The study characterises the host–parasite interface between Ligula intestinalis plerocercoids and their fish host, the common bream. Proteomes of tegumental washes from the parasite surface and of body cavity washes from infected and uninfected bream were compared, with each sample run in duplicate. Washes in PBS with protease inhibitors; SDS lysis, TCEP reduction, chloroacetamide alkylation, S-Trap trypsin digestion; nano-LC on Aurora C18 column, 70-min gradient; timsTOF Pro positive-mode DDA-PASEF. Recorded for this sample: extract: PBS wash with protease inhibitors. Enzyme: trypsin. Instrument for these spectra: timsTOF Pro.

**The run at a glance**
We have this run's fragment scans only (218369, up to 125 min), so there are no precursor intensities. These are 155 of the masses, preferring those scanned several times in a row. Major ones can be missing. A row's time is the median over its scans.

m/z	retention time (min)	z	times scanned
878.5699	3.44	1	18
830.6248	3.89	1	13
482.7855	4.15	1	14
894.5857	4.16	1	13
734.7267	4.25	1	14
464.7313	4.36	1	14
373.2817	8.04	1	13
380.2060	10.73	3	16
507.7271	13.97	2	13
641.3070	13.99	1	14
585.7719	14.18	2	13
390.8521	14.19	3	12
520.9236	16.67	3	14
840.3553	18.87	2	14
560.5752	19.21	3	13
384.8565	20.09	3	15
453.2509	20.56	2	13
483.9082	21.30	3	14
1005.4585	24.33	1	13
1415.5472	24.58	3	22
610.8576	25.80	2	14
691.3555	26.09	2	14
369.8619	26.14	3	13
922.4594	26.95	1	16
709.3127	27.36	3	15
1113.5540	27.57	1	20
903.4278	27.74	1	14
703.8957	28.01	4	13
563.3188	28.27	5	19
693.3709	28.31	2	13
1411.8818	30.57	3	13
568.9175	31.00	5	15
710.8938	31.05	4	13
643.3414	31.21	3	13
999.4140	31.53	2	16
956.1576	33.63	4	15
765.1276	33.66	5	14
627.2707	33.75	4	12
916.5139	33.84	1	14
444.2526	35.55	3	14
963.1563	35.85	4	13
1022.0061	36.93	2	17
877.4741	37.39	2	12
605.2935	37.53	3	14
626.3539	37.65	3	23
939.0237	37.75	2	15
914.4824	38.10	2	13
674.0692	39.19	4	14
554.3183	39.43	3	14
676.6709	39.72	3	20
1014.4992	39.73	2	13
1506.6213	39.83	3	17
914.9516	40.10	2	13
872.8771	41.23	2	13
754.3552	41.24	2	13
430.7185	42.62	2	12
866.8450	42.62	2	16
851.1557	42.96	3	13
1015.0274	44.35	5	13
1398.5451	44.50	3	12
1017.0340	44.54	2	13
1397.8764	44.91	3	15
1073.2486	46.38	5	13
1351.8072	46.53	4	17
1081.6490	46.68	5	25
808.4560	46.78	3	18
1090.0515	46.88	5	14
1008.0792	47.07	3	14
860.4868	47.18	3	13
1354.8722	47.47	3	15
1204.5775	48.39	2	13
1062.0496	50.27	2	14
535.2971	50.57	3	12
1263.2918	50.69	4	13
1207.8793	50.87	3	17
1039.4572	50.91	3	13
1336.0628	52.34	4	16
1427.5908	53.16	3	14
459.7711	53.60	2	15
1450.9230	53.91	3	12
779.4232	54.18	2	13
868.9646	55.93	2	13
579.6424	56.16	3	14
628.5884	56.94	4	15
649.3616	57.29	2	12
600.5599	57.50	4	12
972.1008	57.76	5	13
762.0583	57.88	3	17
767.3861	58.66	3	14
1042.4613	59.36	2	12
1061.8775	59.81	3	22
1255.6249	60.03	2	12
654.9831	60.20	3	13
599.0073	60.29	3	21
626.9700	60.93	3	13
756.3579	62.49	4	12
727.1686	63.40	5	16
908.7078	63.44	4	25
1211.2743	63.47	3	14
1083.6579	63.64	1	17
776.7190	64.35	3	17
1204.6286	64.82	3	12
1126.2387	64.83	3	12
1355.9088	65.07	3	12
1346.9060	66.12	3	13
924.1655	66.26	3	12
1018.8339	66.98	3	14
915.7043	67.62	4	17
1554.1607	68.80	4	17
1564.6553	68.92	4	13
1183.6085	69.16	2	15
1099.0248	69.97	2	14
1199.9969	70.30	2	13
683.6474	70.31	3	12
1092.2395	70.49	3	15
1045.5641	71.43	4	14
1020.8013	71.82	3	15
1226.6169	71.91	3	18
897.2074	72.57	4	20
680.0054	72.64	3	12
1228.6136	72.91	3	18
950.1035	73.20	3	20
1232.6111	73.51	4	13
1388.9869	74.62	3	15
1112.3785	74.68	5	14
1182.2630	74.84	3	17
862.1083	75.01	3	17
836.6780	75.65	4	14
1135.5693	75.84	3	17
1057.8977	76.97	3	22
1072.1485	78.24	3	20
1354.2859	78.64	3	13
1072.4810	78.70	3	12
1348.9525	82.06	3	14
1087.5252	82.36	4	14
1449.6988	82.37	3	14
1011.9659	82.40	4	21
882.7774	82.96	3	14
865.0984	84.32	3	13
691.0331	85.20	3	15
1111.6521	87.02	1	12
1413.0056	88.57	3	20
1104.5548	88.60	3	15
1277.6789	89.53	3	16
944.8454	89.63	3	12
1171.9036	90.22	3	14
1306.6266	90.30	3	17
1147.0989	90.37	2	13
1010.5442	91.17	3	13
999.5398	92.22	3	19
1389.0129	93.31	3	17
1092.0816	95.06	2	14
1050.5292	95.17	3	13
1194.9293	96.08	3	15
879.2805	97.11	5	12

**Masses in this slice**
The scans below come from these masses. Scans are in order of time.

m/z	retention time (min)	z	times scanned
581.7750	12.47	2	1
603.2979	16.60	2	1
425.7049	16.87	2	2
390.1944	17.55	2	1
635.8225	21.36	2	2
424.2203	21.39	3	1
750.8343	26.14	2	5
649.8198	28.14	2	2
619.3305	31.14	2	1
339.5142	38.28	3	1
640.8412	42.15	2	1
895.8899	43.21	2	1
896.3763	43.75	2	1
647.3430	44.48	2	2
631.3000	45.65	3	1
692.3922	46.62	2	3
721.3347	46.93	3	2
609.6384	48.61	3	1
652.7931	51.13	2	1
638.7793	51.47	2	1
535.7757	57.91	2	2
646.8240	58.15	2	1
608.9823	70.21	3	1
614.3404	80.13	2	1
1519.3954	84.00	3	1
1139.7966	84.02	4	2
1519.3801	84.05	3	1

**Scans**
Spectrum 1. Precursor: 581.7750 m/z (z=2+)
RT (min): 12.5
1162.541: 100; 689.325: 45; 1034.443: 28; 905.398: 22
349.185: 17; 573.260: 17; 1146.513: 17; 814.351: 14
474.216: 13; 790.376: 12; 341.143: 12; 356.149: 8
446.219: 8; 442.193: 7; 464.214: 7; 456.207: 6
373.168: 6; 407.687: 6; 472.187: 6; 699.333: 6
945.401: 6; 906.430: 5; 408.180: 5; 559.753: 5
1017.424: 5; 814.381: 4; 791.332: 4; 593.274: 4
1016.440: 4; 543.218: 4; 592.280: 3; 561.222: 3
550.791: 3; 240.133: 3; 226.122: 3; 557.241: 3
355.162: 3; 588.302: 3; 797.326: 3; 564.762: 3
Candidates, best first: no confident match

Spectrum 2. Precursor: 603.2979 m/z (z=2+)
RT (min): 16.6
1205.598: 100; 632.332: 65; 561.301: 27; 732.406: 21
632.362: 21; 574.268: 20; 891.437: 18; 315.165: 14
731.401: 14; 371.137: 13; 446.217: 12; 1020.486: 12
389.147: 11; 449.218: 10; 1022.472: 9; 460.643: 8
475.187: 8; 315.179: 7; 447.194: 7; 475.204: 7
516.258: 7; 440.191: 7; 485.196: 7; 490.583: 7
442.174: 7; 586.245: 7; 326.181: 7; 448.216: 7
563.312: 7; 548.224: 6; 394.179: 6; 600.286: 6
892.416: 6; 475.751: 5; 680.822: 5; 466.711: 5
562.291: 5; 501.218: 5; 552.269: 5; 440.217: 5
Candidates, best first:
1. GKEC(cam)VAIASDR (prob. 99%)
Interpreted peaks: {"1205.598": "parent", "632.332": "y6", "561.301": "y5", "574.268": "b5", "891.437": "y8", "315.165": "b3", "731.401": "y7", "371.137": "EC(cam)V-H2O internal", "446.217": "y8++", "1020.486": "y9", "389.147": "EC(cam)V internal", "475.204": "b4", "448.216": "y4"}

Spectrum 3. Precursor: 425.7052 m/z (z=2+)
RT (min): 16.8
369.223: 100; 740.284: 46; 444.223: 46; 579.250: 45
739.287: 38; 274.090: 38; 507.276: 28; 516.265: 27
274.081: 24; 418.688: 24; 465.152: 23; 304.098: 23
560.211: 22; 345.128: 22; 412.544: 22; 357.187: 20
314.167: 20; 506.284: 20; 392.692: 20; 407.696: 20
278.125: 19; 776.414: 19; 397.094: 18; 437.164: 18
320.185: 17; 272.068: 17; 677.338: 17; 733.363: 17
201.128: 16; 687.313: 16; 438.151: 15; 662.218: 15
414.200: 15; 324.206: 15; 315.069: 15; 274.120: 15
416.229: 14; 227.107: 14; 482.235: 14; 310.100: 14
Candidates, best first:
1. (fo)-MNAHPPR (prob. 65%)
Interpreted peaks: {"369.223": "y3", "274.090": "b2", "465.152": "b4-NH3", "345.128": "b3", "506.284": "y4"}

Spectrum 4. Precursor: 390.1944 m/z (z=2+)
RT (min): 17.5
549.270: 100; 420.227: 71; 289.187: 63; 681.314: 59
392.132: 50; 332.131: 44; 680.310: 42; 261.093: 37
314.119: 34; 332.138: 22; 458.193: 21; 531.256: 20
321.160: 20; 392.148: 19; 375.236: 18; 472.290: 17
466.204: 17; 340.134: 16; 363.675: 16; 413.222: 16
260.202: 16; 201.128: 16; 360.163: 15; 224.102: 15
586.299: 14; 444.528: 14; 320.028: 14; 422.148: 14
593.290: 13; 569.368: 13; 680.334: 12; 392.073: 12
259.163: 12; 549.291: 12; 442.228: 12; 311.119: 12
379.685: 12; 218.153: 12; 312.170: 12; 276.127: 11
Candidates, best first:
1. VMEMAAK (prob. 99%)
Interpreted peaks: {"549.270": "y5", "420.227": "y4", "289.187": "y3", "392.132": "MEM internal", "680.310": "y6", "531.256": "y5-H2O", "218.153": "y2"}

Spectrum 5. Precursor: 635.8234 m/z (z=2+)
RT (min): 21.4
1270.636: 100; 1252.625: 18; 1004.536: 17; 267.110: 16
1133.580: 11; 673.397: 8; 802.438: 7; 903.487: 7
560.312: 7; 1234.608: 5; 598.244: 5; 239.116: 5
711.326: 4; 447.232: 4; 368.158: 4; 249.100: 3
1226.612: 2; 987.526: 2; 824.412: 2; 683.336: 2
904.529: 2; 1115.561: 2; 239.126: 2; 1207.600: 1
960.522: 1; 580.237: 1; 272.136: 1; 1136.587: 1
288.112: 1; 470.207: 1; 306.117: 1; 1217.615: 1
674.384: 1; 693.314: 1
Candidates, best first:
1. HETTELISANR (prob. 99%)
Interpreted peaks: {"1270.636": "parent", "1004.536": "y9", "267.110": "b2", "1133.580": "y10", "673.397": "y6", "802.438": "y7", "903.487": "y8", "560.312": "y5", "598.244": "b5", "239.116": "a2", "711.326": "b6", "447.232": "y4", "368.158": "b3", "249.100": "b2-H2O", "824.412": "b7", "683.336": "a6", "1115.561": "y10-H2O", "580.237": "b5-H2O", "272.136": "y2-NH3", "693.314": "b6-H2O"}

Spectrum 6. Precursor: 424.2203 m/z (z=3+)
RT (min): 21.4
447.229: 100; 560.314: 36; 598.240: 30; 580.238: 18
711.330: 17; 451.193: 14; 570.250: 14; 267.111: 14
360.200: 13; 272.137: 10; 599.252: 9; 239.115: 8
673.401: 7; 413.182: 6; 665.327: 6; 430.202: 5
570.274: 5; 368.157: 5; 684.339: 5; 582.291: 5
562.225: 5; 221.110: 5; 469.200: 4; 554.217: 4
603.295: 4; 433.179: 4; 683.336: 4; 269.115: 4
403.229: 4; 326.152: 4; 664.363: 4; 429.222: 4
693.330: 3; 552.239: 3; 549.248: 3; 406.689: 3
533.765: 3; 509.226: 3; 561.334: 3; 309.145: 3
Same neutral mass as scan 5, at another charge and at about the same time. Shared peaks include that scan's b2, b3, b5, b6, y4, y5 and y6.
Candidates, best first:
1. HETTELISANR (prob. 99%)
Interpreted peaks: {"447.229": "y4", "560.314": "y5", "598.240": "b5", "580.238": "b5-H2O", "711.330": "b6", "451.193": "b4-H2O", "570.250": "a5", "267.111": "b2", "360.200": "y3", "272.137": "y2-NH3", "239.115": "a2", "673.401": "y6", "430.202": "y4-NH3", "368.157": "b3", "469.200": "b4", "683.336": "a6", "429.222": "y4-H2O", "693.330": "b6-H2O"}

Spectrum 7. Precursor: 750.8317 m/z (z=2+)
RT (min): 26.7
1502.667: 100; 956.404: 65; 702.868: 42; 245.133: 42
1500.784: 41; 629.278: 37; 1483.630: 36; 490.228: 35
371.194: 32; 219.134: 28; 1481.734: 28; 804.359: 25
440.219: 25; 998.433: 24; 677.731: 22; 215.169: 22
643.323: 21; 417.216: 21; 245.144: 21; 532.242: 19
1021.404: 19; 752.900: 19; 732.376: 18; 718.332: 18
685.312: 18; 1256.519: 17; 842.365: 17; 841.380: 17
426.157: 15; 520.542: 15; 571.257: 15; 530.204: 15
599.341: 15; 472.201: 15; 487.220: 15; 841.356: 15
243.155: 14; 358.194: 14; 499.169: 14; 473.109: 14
Candidates, best first:
1. MLTAQDTSYDEAR (prob. 99%)
Interpreted peaks: {"956.404": "y8", "245.133": "b2", "490.228": "y4", "417.216": "b4", "685.312": "y12++", "1256.519": "y11", "841.380": "y7"}

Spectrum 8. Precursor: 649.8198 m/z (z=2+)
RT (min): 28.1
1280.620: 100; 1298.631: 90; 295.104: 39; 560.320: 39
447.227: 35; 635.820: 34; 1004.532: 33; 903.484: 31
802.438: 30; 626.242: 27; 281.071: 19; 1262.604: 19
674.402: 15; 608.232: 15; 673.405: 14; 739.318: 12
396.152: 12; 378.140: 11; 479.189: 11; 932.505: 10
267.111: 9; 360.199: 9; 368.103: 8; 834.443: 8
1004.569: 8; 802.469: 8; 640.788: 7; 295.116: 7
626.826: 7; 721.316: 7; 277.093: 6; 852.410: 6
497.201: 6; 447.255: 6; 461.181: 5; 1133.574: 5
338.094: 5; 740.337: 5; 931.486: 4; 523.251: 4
Against scan 6, this peptide measures about 27.99 Da heavier. The peaks in common include scan 6's y3, y4, y5 and y6. Shifted by that mass: scan 6's b2 to 295.104, b3 to 396.152, b5 to 626.242, b6 to 739.318.
Candidates, best first:
1. (fo)-HETTELISANR (prob. 90%)
Interpreted peaks: {"1298.631": "parent", "295.104": "b2", "560.320": "y5", "447.227": "y4", "1004.532": "y9", "903.484": "y8", "802.438": "y7", "626.242": "b5", "608.232": "b5-H2O", "673.405": "y6", "739.318": "b6", "396.152": "b3", "378.140": "b3-H2O", "479.189": "b4-H2O", "267.111": "a2", "360.199": "y3", "721.316": "b6-H2O", "277.093": "b2-H2O", "852.410": "b7", "497.201": "b4", "1133.574": "y10"}

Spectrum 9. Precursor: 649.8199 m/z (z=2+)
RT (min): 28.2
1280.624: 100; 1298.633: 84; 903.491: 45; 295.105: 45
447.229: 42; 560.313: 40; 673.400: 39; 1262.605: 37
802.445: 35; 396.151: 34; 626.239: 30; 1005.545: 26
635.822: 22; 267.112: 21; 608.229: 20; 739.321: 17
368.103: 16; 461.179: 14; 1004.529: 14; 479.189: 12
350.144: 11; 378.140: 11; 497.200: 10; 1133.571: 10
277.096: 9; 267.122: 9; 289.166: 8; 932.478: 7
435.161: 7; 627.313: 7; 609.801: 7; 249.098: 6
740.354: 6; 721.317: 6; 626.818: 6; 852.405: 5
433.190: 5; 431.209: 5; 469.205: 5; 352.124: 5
Same precursor as scan 8 and at about the same time. Recurring here: scan 8's b7, y4, y5, y6, y7, y8, y9 and y10.
Candidates, best first:
1. (fo)-HETTELISANR (prob. 90%)
Interpreted peaks: {"1298.633": "parent", "903.491": "y8", "295.105": "b2", "447.229": "y4", "560.313": "y5", "673.400": "y6", "802.445": "y7", "396.151": "b3", "626.239": "b5", "267.112": "a2", "608.229": "b5-H2O", "739.321": "b6", "1004.529": "y9", "479.189": "b4-H2O", "378.140": "b3-H2O", "497.200": "b4", "1133.571": "y10", "277.096": "b2-H2O", "289.166": "y2", "721.317": "b6-H2O", "852.405": "b7", "469.205": "a4"}

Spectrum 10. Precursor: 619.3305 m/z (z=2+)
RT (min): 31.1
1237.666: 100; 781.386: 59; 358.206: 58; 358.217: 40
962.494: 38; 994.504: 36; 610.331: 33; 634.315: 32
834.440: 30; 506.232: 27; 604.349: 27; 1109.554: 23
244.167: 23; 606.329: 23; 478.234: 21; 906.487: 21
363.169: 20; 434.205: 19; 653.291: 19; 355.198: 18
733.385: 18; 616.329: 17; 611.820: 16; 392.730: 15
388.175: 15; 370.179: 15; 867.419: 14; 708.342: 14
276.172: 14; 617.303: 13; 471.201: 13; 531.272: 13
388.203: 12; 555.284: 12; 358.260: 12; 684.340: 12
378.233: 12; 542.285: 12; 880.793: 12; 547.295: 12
Candidates, best first:
1. KFGATEFVNPK (prob. 99%)
Interpreted peaks: {"781.386": "b7", "358.206": "y3", "962.494": "y9", "994.504": "b9", "610.331": "parent-H2O++", "634.315": "b6", "834.440": "y7", "604.349": "y5", "1109.554": "y10", "244.167": "y2", "733.385": "y6", "276.172": "b2", "617.303": "b6-NH3", "555.284": "y10++"}

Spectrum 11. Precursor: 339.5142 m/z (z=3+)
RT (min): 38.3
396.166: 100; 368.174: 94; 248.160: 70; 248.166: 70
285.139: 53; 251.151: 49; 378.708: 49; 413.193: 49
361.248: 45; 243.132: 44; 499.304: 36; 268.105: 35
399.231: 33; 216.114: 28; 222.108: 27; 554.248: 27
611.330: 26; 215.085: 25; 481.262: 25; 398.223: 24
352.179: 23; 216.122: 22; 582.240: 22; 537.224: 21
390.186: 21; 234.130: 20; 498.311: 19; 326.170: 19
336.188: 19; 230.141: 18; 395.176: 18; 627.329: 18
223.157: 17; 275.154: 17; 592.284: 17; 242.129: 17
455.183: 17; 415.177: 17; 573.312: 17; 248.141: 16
Candidates, best first: no confident match

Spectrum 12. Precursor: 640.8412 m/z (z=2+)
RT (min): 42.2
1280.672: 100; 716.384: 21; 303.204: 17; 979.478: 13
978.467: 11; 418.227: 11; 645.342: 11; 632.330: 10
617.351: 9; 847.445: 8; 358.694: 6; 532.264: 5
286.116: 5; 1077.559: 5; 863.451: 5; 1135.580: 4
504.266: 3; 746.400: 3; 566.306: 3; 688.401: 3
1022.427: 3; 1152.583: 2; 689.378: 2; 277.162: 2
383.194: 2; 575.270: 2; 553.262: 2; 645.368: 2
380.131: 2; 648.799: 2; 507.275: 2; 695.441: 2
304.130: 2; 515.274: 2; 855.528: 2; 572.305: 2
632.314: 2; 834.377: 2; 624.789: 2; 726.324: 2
Candidates, best first:
1. RGFGNIAFDVGK (prob. 99%)
Interpreted peaks: {"1280.672": "parent", "716.384": "b7", "303.204": "y3", "979.478": "b9 iso1", "978.467": "b9", "418.227": "b4", "645.342": "b6", "632.330": "parent-NH3++", "617.351": "a6", "358.694": "b7++", "532.264": "b5", "1077.559": "b10", "863.451": "b8", "504.266": "a5"}

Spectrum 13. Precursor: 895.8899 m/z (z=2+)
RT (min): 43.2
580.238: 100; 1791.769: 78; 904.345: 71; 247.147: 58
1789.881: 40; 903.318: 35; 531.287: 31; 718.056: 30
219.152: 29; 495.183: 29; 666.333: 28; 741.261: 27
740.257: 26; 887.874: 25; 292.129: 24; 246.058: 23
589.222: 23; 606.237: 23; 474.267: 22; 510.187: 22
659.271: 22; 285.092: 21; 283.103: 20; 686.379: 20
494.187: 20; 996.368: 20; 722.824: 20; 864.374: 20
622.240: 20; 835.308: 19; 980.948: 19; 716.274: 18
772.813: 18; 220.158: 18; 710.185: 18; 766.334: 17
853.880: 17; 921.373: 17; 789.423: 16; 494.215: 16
Candidates, best first:
1. FVINGEDIYC(cam)SDC(cam)AK (prob. 99%)
Interpreted peaks: {"580.238": "y5", "247.147": "b2", "903.318": "y7", "531.287": "b5", "219.152": "a2", "740.257": "y6", "474.267": "b4", "659.271": "y11++", "622.240": "y10-NH3++", "716.274": "y12++", "772.813": "y13++"}

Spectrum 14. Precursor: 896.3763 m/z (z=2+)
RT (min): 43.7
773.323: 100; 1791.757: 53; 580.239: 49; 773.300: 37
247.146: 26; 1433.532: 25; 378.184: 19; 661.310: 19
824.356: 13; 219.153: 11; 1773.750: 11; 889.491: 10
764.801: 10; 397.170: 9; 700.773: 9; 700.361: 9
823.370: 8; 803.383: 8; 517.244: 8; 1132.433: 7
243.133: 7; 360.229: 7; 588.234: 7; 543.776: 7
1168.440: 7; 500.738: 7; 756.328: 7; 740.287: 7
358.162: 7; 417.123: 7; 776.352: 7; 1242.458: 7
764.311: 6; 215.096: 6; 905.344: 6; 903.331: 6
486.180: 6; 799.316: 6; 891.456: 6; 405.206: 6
Compared with scan 13, this peptide measures about 0.97 Da heavier. Shared peaks include that scan's b2, y5 and y7.
Candidates, best first:
1. FVIN(deam)GEDIYC(cam)SDC(cam)AK (prob. 60%)
Interpreted peaks: {"773.323": "y13++", "1791.757": "parent", "580.239": "y5", "247.146": "b2", "378.184": "y3", "661.310": "b6", "219.153": "a2", "764.801": "y13-NH3++", "360.229": "b3", "358.162": "EDI internal", "776.352": "b7", "1242.458": "y10-H2O", "764.311": "y13-H2O++", "903.331": "y7"}

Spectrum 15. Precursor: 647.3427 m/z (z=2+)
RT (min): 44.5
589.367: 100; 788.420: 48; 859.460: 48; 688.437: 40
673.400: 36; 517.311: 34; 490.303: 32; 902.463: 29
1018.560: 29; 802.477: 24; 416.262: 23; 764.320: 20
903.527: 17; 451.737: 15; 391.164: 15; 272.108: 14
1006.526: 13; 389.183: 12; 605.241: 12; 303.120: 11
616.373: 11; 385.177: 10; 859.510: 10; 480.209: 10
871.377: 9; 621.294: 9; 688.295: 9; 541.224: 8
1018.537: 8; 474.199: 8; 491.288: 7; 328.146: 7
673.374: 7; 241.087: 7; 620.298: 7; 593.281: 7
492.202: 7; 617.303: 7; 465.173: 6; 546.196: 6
Candidates, best first:
1. GAFDTNVVTLTR (prob. 99%)
Interpreted peaks: {"589.367": "y5", "688.437": "y6", "490.303": "y4", "1018.560": "y9", "802.477": "y7", "903.527": "y8", "391.164": "b4", "688.295": "b7-NH3", "1018.537": "b10", "474.199": "b5-H2O", "492.202": "b5"}

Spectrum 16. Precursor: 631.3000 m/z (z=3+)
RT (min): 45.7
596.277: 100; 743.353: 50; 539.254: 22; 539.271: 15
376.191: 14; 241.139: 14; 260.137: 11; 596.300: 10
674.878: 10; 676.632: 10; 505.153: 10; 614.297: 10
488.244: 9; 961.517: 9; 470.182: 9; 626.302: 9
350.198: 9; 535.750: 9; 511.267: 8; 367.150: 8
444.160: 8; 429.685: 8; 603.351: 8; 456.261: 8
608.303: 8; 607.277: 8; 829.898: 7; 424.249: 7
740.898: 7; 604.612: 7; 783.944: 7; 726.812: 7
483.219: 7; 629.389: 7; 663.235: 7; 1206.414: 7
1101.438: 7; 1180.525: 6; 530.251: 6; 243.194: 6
Candidates, best first:
1. KLVTWYDNEFGYSNR (prob. 90%)
Interpreted peaks: {"596.277": "y5", "743.353": "y6", "539.254": "y4", "376.191": "y3", "1101.438": "y9"}

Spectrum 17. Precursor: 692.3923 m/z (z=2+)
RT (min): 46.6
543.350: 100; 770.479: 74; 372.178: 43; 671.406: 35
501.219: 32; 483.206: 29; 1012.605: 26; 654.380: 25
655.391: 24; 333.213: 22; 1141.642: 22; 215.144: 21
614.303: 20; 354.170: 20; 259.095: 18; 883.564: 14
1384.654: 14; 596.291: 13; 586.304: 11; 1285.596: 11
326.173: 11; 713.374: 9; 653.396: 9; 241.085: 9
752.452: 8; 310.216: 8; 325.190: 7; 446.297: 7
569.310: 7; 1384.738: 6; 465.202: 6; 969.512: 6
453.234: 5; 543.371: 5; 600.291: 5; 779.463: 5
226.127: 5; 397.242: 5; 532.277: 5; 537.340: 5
Candidates, best first: not identified

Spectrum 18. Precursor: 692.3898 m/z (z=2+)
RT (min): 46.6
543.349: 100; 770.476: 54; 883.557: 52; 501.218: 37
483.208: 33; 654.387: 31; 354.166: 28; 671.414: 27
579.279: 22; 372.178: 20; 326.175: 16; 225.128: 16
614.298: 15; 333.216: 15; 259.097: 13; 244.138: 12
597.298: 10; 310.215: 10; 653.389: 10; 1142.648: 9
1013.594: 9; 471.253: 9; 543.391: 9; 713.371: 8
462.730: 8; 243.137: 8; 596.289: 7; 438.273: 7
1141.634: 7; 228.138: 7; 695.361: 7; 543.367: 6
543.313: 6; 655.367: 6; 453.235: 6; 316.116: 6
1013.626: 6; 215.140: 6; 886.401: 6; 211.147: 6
Candidates, best first: no confident match

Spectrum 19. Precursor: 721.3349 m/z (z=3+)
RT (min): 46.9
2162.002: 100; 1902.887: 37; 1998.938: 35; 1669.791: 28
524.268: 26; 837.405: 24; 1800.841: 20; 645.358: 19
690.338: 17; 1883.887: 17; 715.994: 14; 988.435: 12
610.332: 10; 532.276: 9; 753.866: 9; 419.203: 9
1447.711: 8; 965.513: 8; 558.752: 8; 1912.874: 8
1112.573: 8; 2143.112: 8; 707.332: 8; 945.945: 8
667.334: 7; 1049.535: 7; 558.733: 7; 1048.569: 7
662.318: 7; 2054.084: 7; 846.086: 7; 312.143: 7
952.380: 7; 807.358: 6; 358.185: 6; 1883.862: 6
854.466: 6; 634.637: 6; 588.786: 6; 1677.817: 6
Candidates, best first:
1. YPTMYSDKDQ(-nh3)IFNC(cam)IQR (prob. 35%)
Interpreted peaks: {"2162.002": "parent", "1998.938": "y16", "1669.791": "y13", "837.405": "y6", "1800.841": "y14", "690.338": "y5", "753.866": "y12++", "1883.862": "y15-H2O", "588.786": "y9++"}

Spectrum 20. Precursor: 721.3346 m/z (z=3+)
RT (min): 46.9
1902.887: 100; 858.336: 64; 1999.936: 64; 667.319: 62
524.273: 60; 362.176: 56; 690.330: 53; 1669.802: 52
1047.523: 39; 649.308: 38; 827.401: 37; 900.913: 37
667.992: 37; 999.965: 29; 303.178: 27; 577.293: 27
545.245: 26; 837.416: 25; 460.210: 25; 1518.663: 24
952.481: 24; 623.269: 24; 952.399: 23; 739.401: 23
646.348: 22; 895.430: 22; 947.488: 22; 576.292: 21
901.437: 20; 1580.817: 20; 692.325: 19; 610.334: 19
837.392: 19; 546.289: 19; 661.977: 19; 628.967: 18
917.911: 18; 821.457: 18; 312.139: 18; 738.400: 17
Candidates, best first:
1. YPTMYSDKDQ(-nh3)IFNC(cam)IQR (prob. 35%)
Interpreted peaks: {"858.336": "b7", "362.176": "b3", "690.330": "y5", "900.913": "y14++", "999.965": "y16++", "303.178": "y2", "576.292": "y4", "837.392": "y6"}

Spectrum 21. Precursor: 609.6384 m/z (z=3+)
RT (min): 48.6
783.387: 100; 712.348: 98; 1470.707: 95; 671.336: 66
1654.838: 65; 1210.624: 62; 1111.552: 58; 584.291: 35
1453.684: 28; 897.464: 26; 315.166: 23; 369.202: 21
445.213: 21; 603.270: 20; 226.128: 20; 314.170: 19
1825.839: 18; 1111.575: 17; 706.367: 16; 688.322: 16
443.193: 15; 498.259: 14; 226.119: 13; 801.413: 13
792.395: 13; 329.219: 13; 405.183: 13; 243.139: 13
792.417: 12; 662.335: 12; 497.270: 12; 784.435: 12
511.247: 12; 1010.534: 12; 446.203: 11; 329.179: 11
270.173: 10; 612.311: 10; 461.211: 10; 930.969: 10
Candidates, best first:
1. ATAIEMVTNLAQSQHGR (prob. 99%)
Interpreted peaks: {"783.387": "y7", "712.348": "y6", "1470.707": "y13", "671.336": "y12++", "1654.838": "y15", "1210.624": "y11", "1111.552": "y10", "584.291": "y5", "1453.684": "y13-NH3", "315.166": "VTN internal", "369.202": "y3", "445.213": "AIEM internal", "314.170": "AIE internal", "226.119": "b3-H2O", "792.395": "y14++", "662.335": "y12-H2O++", "446.203": "MVTN internal", "329.179": "TNL internal"}

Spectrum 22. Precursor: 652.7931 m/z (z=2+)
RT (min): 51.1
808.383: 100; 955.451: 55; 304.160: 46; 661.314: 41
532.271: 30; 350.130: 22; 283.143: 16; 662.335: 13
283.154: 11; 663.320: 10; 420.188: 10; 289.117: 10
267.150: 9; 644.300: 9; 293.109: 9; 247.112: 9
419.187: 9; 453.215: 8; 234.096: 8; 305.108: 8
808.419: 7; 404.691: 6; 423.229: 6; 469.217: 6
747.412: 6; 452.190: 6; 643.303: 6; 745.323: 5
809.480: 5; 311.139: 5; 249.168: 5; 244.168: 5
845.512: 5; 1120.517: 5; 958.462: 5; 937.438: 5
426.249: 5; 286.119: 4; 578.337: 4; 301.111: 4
Candidates, best first: unknown

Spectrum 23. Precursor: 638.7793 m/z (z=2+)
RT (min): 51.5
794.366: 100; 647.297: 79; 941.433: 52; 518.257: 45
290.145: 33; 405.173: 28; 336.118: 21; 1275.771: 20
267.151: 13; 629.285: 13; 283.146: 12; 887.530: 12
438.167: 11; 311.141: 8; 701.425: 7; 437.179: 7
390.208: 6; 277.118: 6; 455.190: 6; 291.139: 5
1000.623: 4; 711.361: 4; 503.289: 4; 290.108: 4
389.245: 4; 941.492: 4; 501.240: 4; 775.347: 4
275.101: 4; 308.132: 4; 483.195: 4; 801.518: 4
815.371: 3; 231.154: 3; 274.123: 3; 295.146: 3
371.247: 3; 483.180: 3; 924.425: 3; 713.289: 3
Candidates, best first:
1. GDYFFELDDR (prob. 99%)
Interpreted peaks: {"794.366": "y6", "647.297": "y5", "941.433": "y7", "518.257": "y4", "290.145": "y2", "405.173": "y3", "336.118": "b3", "629.285": "y5-H2O", "283.146": "YF-CO internal", "311.141": "YF internal", "277.118": "FE internal", "295.146": "FF internal"}

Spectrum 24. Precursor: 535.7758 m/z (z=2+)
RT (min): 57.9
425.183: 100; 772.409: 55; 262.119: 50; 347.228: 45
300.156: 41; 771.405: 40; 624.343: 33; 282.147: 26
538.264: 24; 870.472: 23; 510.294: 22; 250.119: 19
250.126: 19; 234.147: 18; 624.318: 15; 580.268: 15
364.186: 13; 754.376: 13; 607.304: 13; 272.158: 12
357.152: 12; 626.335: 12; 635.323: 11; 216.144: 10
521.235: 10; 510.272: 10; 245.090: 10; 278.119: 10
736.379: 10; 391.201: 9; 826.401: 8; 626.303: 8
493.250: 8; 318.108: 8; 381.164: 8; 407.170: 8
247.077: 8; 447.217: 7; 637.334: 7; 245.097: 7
Candidates, best first:
1. (fo)-ATVFNYLSK (prob. 85%)
Interpreted peaks: {"425.183": "FNY internal", "347.228": "y3", "300.156": "b3", "771.405": "y6", "624.343": "y5", "282.147": "b3-H2O", "538.264": "FNYL internal", "870.472": "y7", "510.294": "y4", "234.147": "y2", "364.186": "YLS internal", "754.376": "y6-NH3", "607.304": "y5-NH3", "272.158": "a3", "391.201": "NYL internal", "447.217": "b4"}

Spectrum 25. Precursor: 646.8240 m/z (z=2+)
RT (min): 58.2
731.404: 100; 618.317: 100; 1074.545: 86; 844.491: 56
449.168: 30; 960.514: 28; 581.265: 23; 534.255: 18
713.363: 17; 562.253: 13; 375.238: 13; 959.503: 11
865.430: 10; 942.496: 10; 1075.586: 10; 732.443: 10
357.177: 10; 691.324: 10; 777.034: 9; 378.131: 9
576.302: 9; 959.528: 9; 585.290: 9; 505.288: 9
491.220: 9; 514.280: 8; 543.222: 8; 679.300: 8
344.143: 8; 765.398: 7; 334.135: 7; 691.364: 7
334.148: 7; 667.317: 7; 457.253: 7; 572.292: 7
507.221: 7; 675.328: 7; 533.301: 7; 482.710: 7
Candidates, best first:
1. AFDDIINELSR (prob. 99%)
Interpreted peaks: {"731.404": "y6", "618.317": "y5", "1074.545": "y9", "844.491": "y7", "449.168": "b4", "534.255": "a5", "562.253": "b5", "375.238": "y3", "942.496": "y8-NH3", "357.177": "INE internal", "378.131": "FDD internal", "959.528": "y8", "344.143": "DDI internal", "334.135": "b3", "675.328": "b6"}

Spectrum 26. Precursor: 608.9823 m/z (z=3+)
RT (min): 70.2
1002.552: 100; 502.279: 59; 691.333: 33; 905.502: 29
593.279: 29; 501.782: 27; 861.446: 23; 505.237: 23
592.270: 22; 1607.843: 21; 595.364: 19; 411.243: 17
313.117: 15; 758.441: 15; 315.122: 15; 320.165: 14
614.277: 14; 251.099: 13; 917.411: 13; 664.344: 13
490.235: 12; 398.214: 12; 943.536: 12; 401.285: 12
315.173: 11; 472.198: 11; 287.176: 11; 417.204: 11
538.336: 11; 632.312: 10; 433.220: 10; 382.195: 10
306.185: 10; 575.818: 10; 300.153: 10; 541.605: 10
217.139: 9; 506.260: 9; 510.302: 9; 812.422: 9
Candidates, best first:
1. VNLSFDFPFYGHLLR (prob. 90%)
Interpreted peaks: {"1002.552": "y8", "905.502": "y7", "501.782": "y8++", "595.364": "y5", "758.441": "y6", "401.285": "y3", "538.336": "y4"}

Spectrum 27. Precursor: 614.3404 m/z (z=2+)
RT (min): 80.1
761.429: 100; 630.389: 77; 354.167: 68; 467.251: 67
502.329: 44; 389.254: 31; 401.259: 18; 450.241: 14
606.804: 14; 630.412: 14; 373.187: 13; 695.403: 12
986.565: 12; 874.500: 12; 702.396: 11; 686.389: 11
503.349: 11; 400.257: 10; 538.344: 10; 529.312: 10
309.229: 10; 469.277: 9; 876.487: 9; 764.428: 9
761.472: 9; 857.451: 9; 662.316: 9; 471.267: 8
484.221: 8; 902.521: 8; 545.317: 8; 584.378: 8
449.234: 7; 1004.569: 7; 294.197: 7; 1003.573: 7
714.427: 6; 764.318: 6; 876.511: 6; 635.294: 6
Candidates, best first:
1. (pyro)-QLEIMQILTR (prob. 99%)
Interpreted peaks: {"761.429": "y6", "630.389": "y5", "354.167": "b3", "467.251": "b4", "502.329": "y4", "389.254": "y3", "449.234": "b4-H2O", "1004.569": "y8 iso1", "1003.573": "y8"}

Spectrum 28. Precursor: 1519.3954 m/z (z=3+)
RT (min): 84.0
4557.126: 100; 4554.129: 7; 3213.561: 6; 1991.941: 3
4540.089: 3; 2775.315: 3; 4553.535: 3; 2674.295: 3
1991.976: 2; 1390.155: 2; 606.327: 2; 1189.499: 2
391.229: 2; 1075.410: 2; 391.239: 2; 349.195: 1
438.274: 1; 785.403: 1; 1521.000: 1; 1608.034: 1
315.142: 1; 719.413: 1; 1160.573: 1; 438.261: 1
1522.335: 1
Candidates, best first:
1. EAMQQADDWLGVPQVITPEEIVDPNVDEHSVMTYLSQFPK (prob. 60%)
Interpreted peaks: {"1991.941": "y17", "2775.315": "y24", "2674.295": "y23", "606.327": "y5", "1075.410": "b9", "391.239": "y3", "719.413": "y6"}

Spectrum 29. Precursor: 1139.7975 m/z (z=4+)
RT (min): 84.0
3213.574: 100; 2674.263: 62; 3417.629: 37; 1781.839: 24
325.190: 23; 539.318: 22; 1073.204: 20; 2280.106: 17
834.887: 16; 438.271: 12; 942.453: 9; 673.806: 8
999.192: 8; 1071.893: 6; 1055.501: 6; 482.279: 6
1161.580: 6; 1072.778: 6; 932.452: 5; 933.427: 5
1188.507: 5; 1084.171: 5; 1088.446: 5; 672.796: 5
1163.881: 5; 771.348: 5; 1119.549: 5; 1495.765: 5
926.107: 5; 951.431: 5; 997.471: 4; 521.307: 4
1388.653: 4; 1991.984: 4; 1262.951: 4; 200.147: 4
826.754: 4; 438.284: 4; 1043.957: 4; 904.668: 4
Candidates, best first:
1. EAMQQADDWLGVPQVITPEEIVDPNVDEHSVMTYLSQFPK (prob. 60%)
Interpreted peaks: {"2674.263": "y23", "1781.839": "b16", "1188.507": "b10", "1991.984": "y17"}

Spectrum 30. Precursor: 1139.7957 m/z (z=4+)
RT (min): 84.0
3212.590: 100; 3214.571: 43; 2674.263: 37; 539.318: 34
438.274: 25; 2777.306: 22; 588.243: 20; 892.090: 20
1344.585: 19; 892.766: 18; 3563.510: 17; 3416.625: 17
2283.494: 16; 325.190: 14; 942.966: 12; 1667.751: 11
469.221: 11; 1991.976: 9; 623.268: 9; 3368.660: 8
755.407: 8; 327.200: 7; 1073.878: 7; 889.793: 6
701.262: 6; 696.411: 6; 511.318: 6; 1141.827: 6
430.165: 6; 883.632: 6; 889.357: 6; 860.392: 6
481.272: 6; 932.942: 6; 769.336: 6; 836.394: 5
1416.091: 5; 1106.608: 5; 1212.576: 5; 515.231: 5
Candidates, best first:
1. EAMQQADDWLGVPQVITPEEIVDPNVDEHSVMTYLSQFPK (prob. 60%)
Interpreted peaks: {"3212.590": "y28", "2674.263": "y23", "539.318": "PQVIT internal", "588.243": "b5", "892.090": "y23+++", "1344.585": "b12", "3368.660": "y30"}

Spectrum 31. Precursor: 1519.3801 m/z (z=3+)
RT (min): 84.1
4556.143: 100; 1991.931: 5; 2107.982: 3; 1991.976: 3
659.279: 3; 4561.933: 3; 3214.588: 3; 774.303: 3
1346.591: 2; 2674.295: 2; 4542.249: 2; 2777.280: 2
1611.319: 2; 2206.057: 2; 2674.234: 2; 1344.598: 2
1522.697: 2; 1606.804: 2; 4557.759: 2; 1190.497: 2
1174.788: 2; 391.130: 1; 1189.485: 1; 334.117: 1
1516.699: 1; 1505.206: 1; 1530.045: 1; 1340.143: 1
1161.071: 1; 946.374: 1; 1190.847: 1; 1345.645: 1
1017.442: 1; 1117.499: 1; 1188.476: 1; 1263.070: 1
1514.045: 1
Candidates, best first:
1. EAMQQADDWLGVPQVITPEEIVDPNVDEHSVMTYLSQFPK (prob. 60%)
Interpreted peaks: {"4556.143": "parent", "1991.931": "y17", "659.279": "b6", "774.303": "b7", "2674.295": "y23", "2206.057": "y19", "1344.598": "b12", "1606.804": "y28++", "1190.497": "b10 iso2", "1189.485": "b10 iso1", "1188.476": "b10"}

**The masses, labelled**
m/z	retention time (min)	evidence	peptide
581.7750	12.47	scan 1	no label
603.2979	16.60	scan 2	GKEC(cam)VAIASDR
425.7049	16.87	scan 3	(fo)-MNAHPPR (uncertain)
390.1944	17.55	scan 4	VMEMAAK
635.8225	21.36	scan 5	HETTELISANR
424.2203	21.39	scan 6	HETTELISANR
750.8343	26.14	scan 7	MLTAQDTSYDEAR
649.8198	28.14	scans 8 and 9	(fo)-HETTELISANR
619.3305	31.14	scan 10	KFGATEFVNPK
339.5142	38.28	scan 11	no label
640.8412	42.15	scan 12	RGFGNIAFDVGK
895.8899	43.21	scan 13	FVINGEDIYC(cam)SDC(cam)AK
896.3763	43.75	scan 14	FVIN(deam)GEDIYC(cam)SDC(cam)AK (uncertain)
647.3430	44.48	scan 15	GAFDTNVVTLTR
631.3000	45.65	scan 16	KLVTWYDNEFGYSNR
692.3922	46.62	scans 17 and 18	no label
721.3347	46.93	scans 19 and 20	YPTMYSDKDQ(-nh3)IFNC(cam)IQR (only a guess)
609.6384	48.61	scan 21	ATAIEMVTNLAQSQHGR
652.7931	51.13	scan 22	no label
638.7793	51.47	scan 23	GDYFFELDDR
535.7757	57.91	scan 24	(fo)-ATVFNYLSK
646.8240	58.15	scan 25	AFDDIINELSR
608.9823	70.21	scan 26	VNLSFDFPFYGHLLR
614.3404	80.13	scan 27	(pyro)-QLEIMQILTR
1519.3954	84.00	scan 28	EAMQQADDWLGVPQVITPEEIVDPNVDEHSVMTYLSQFPK (uncertain)
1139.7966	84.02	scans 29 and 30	EAMQQADDWLGVPQVITPEEIVDPNVDEHSVMTYLSQFPK (uncertain)
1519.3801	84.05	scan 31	EAMQQADDWLGVPQVITPEEIVDPNVDEHSVMTYLSQFPK (uncertain)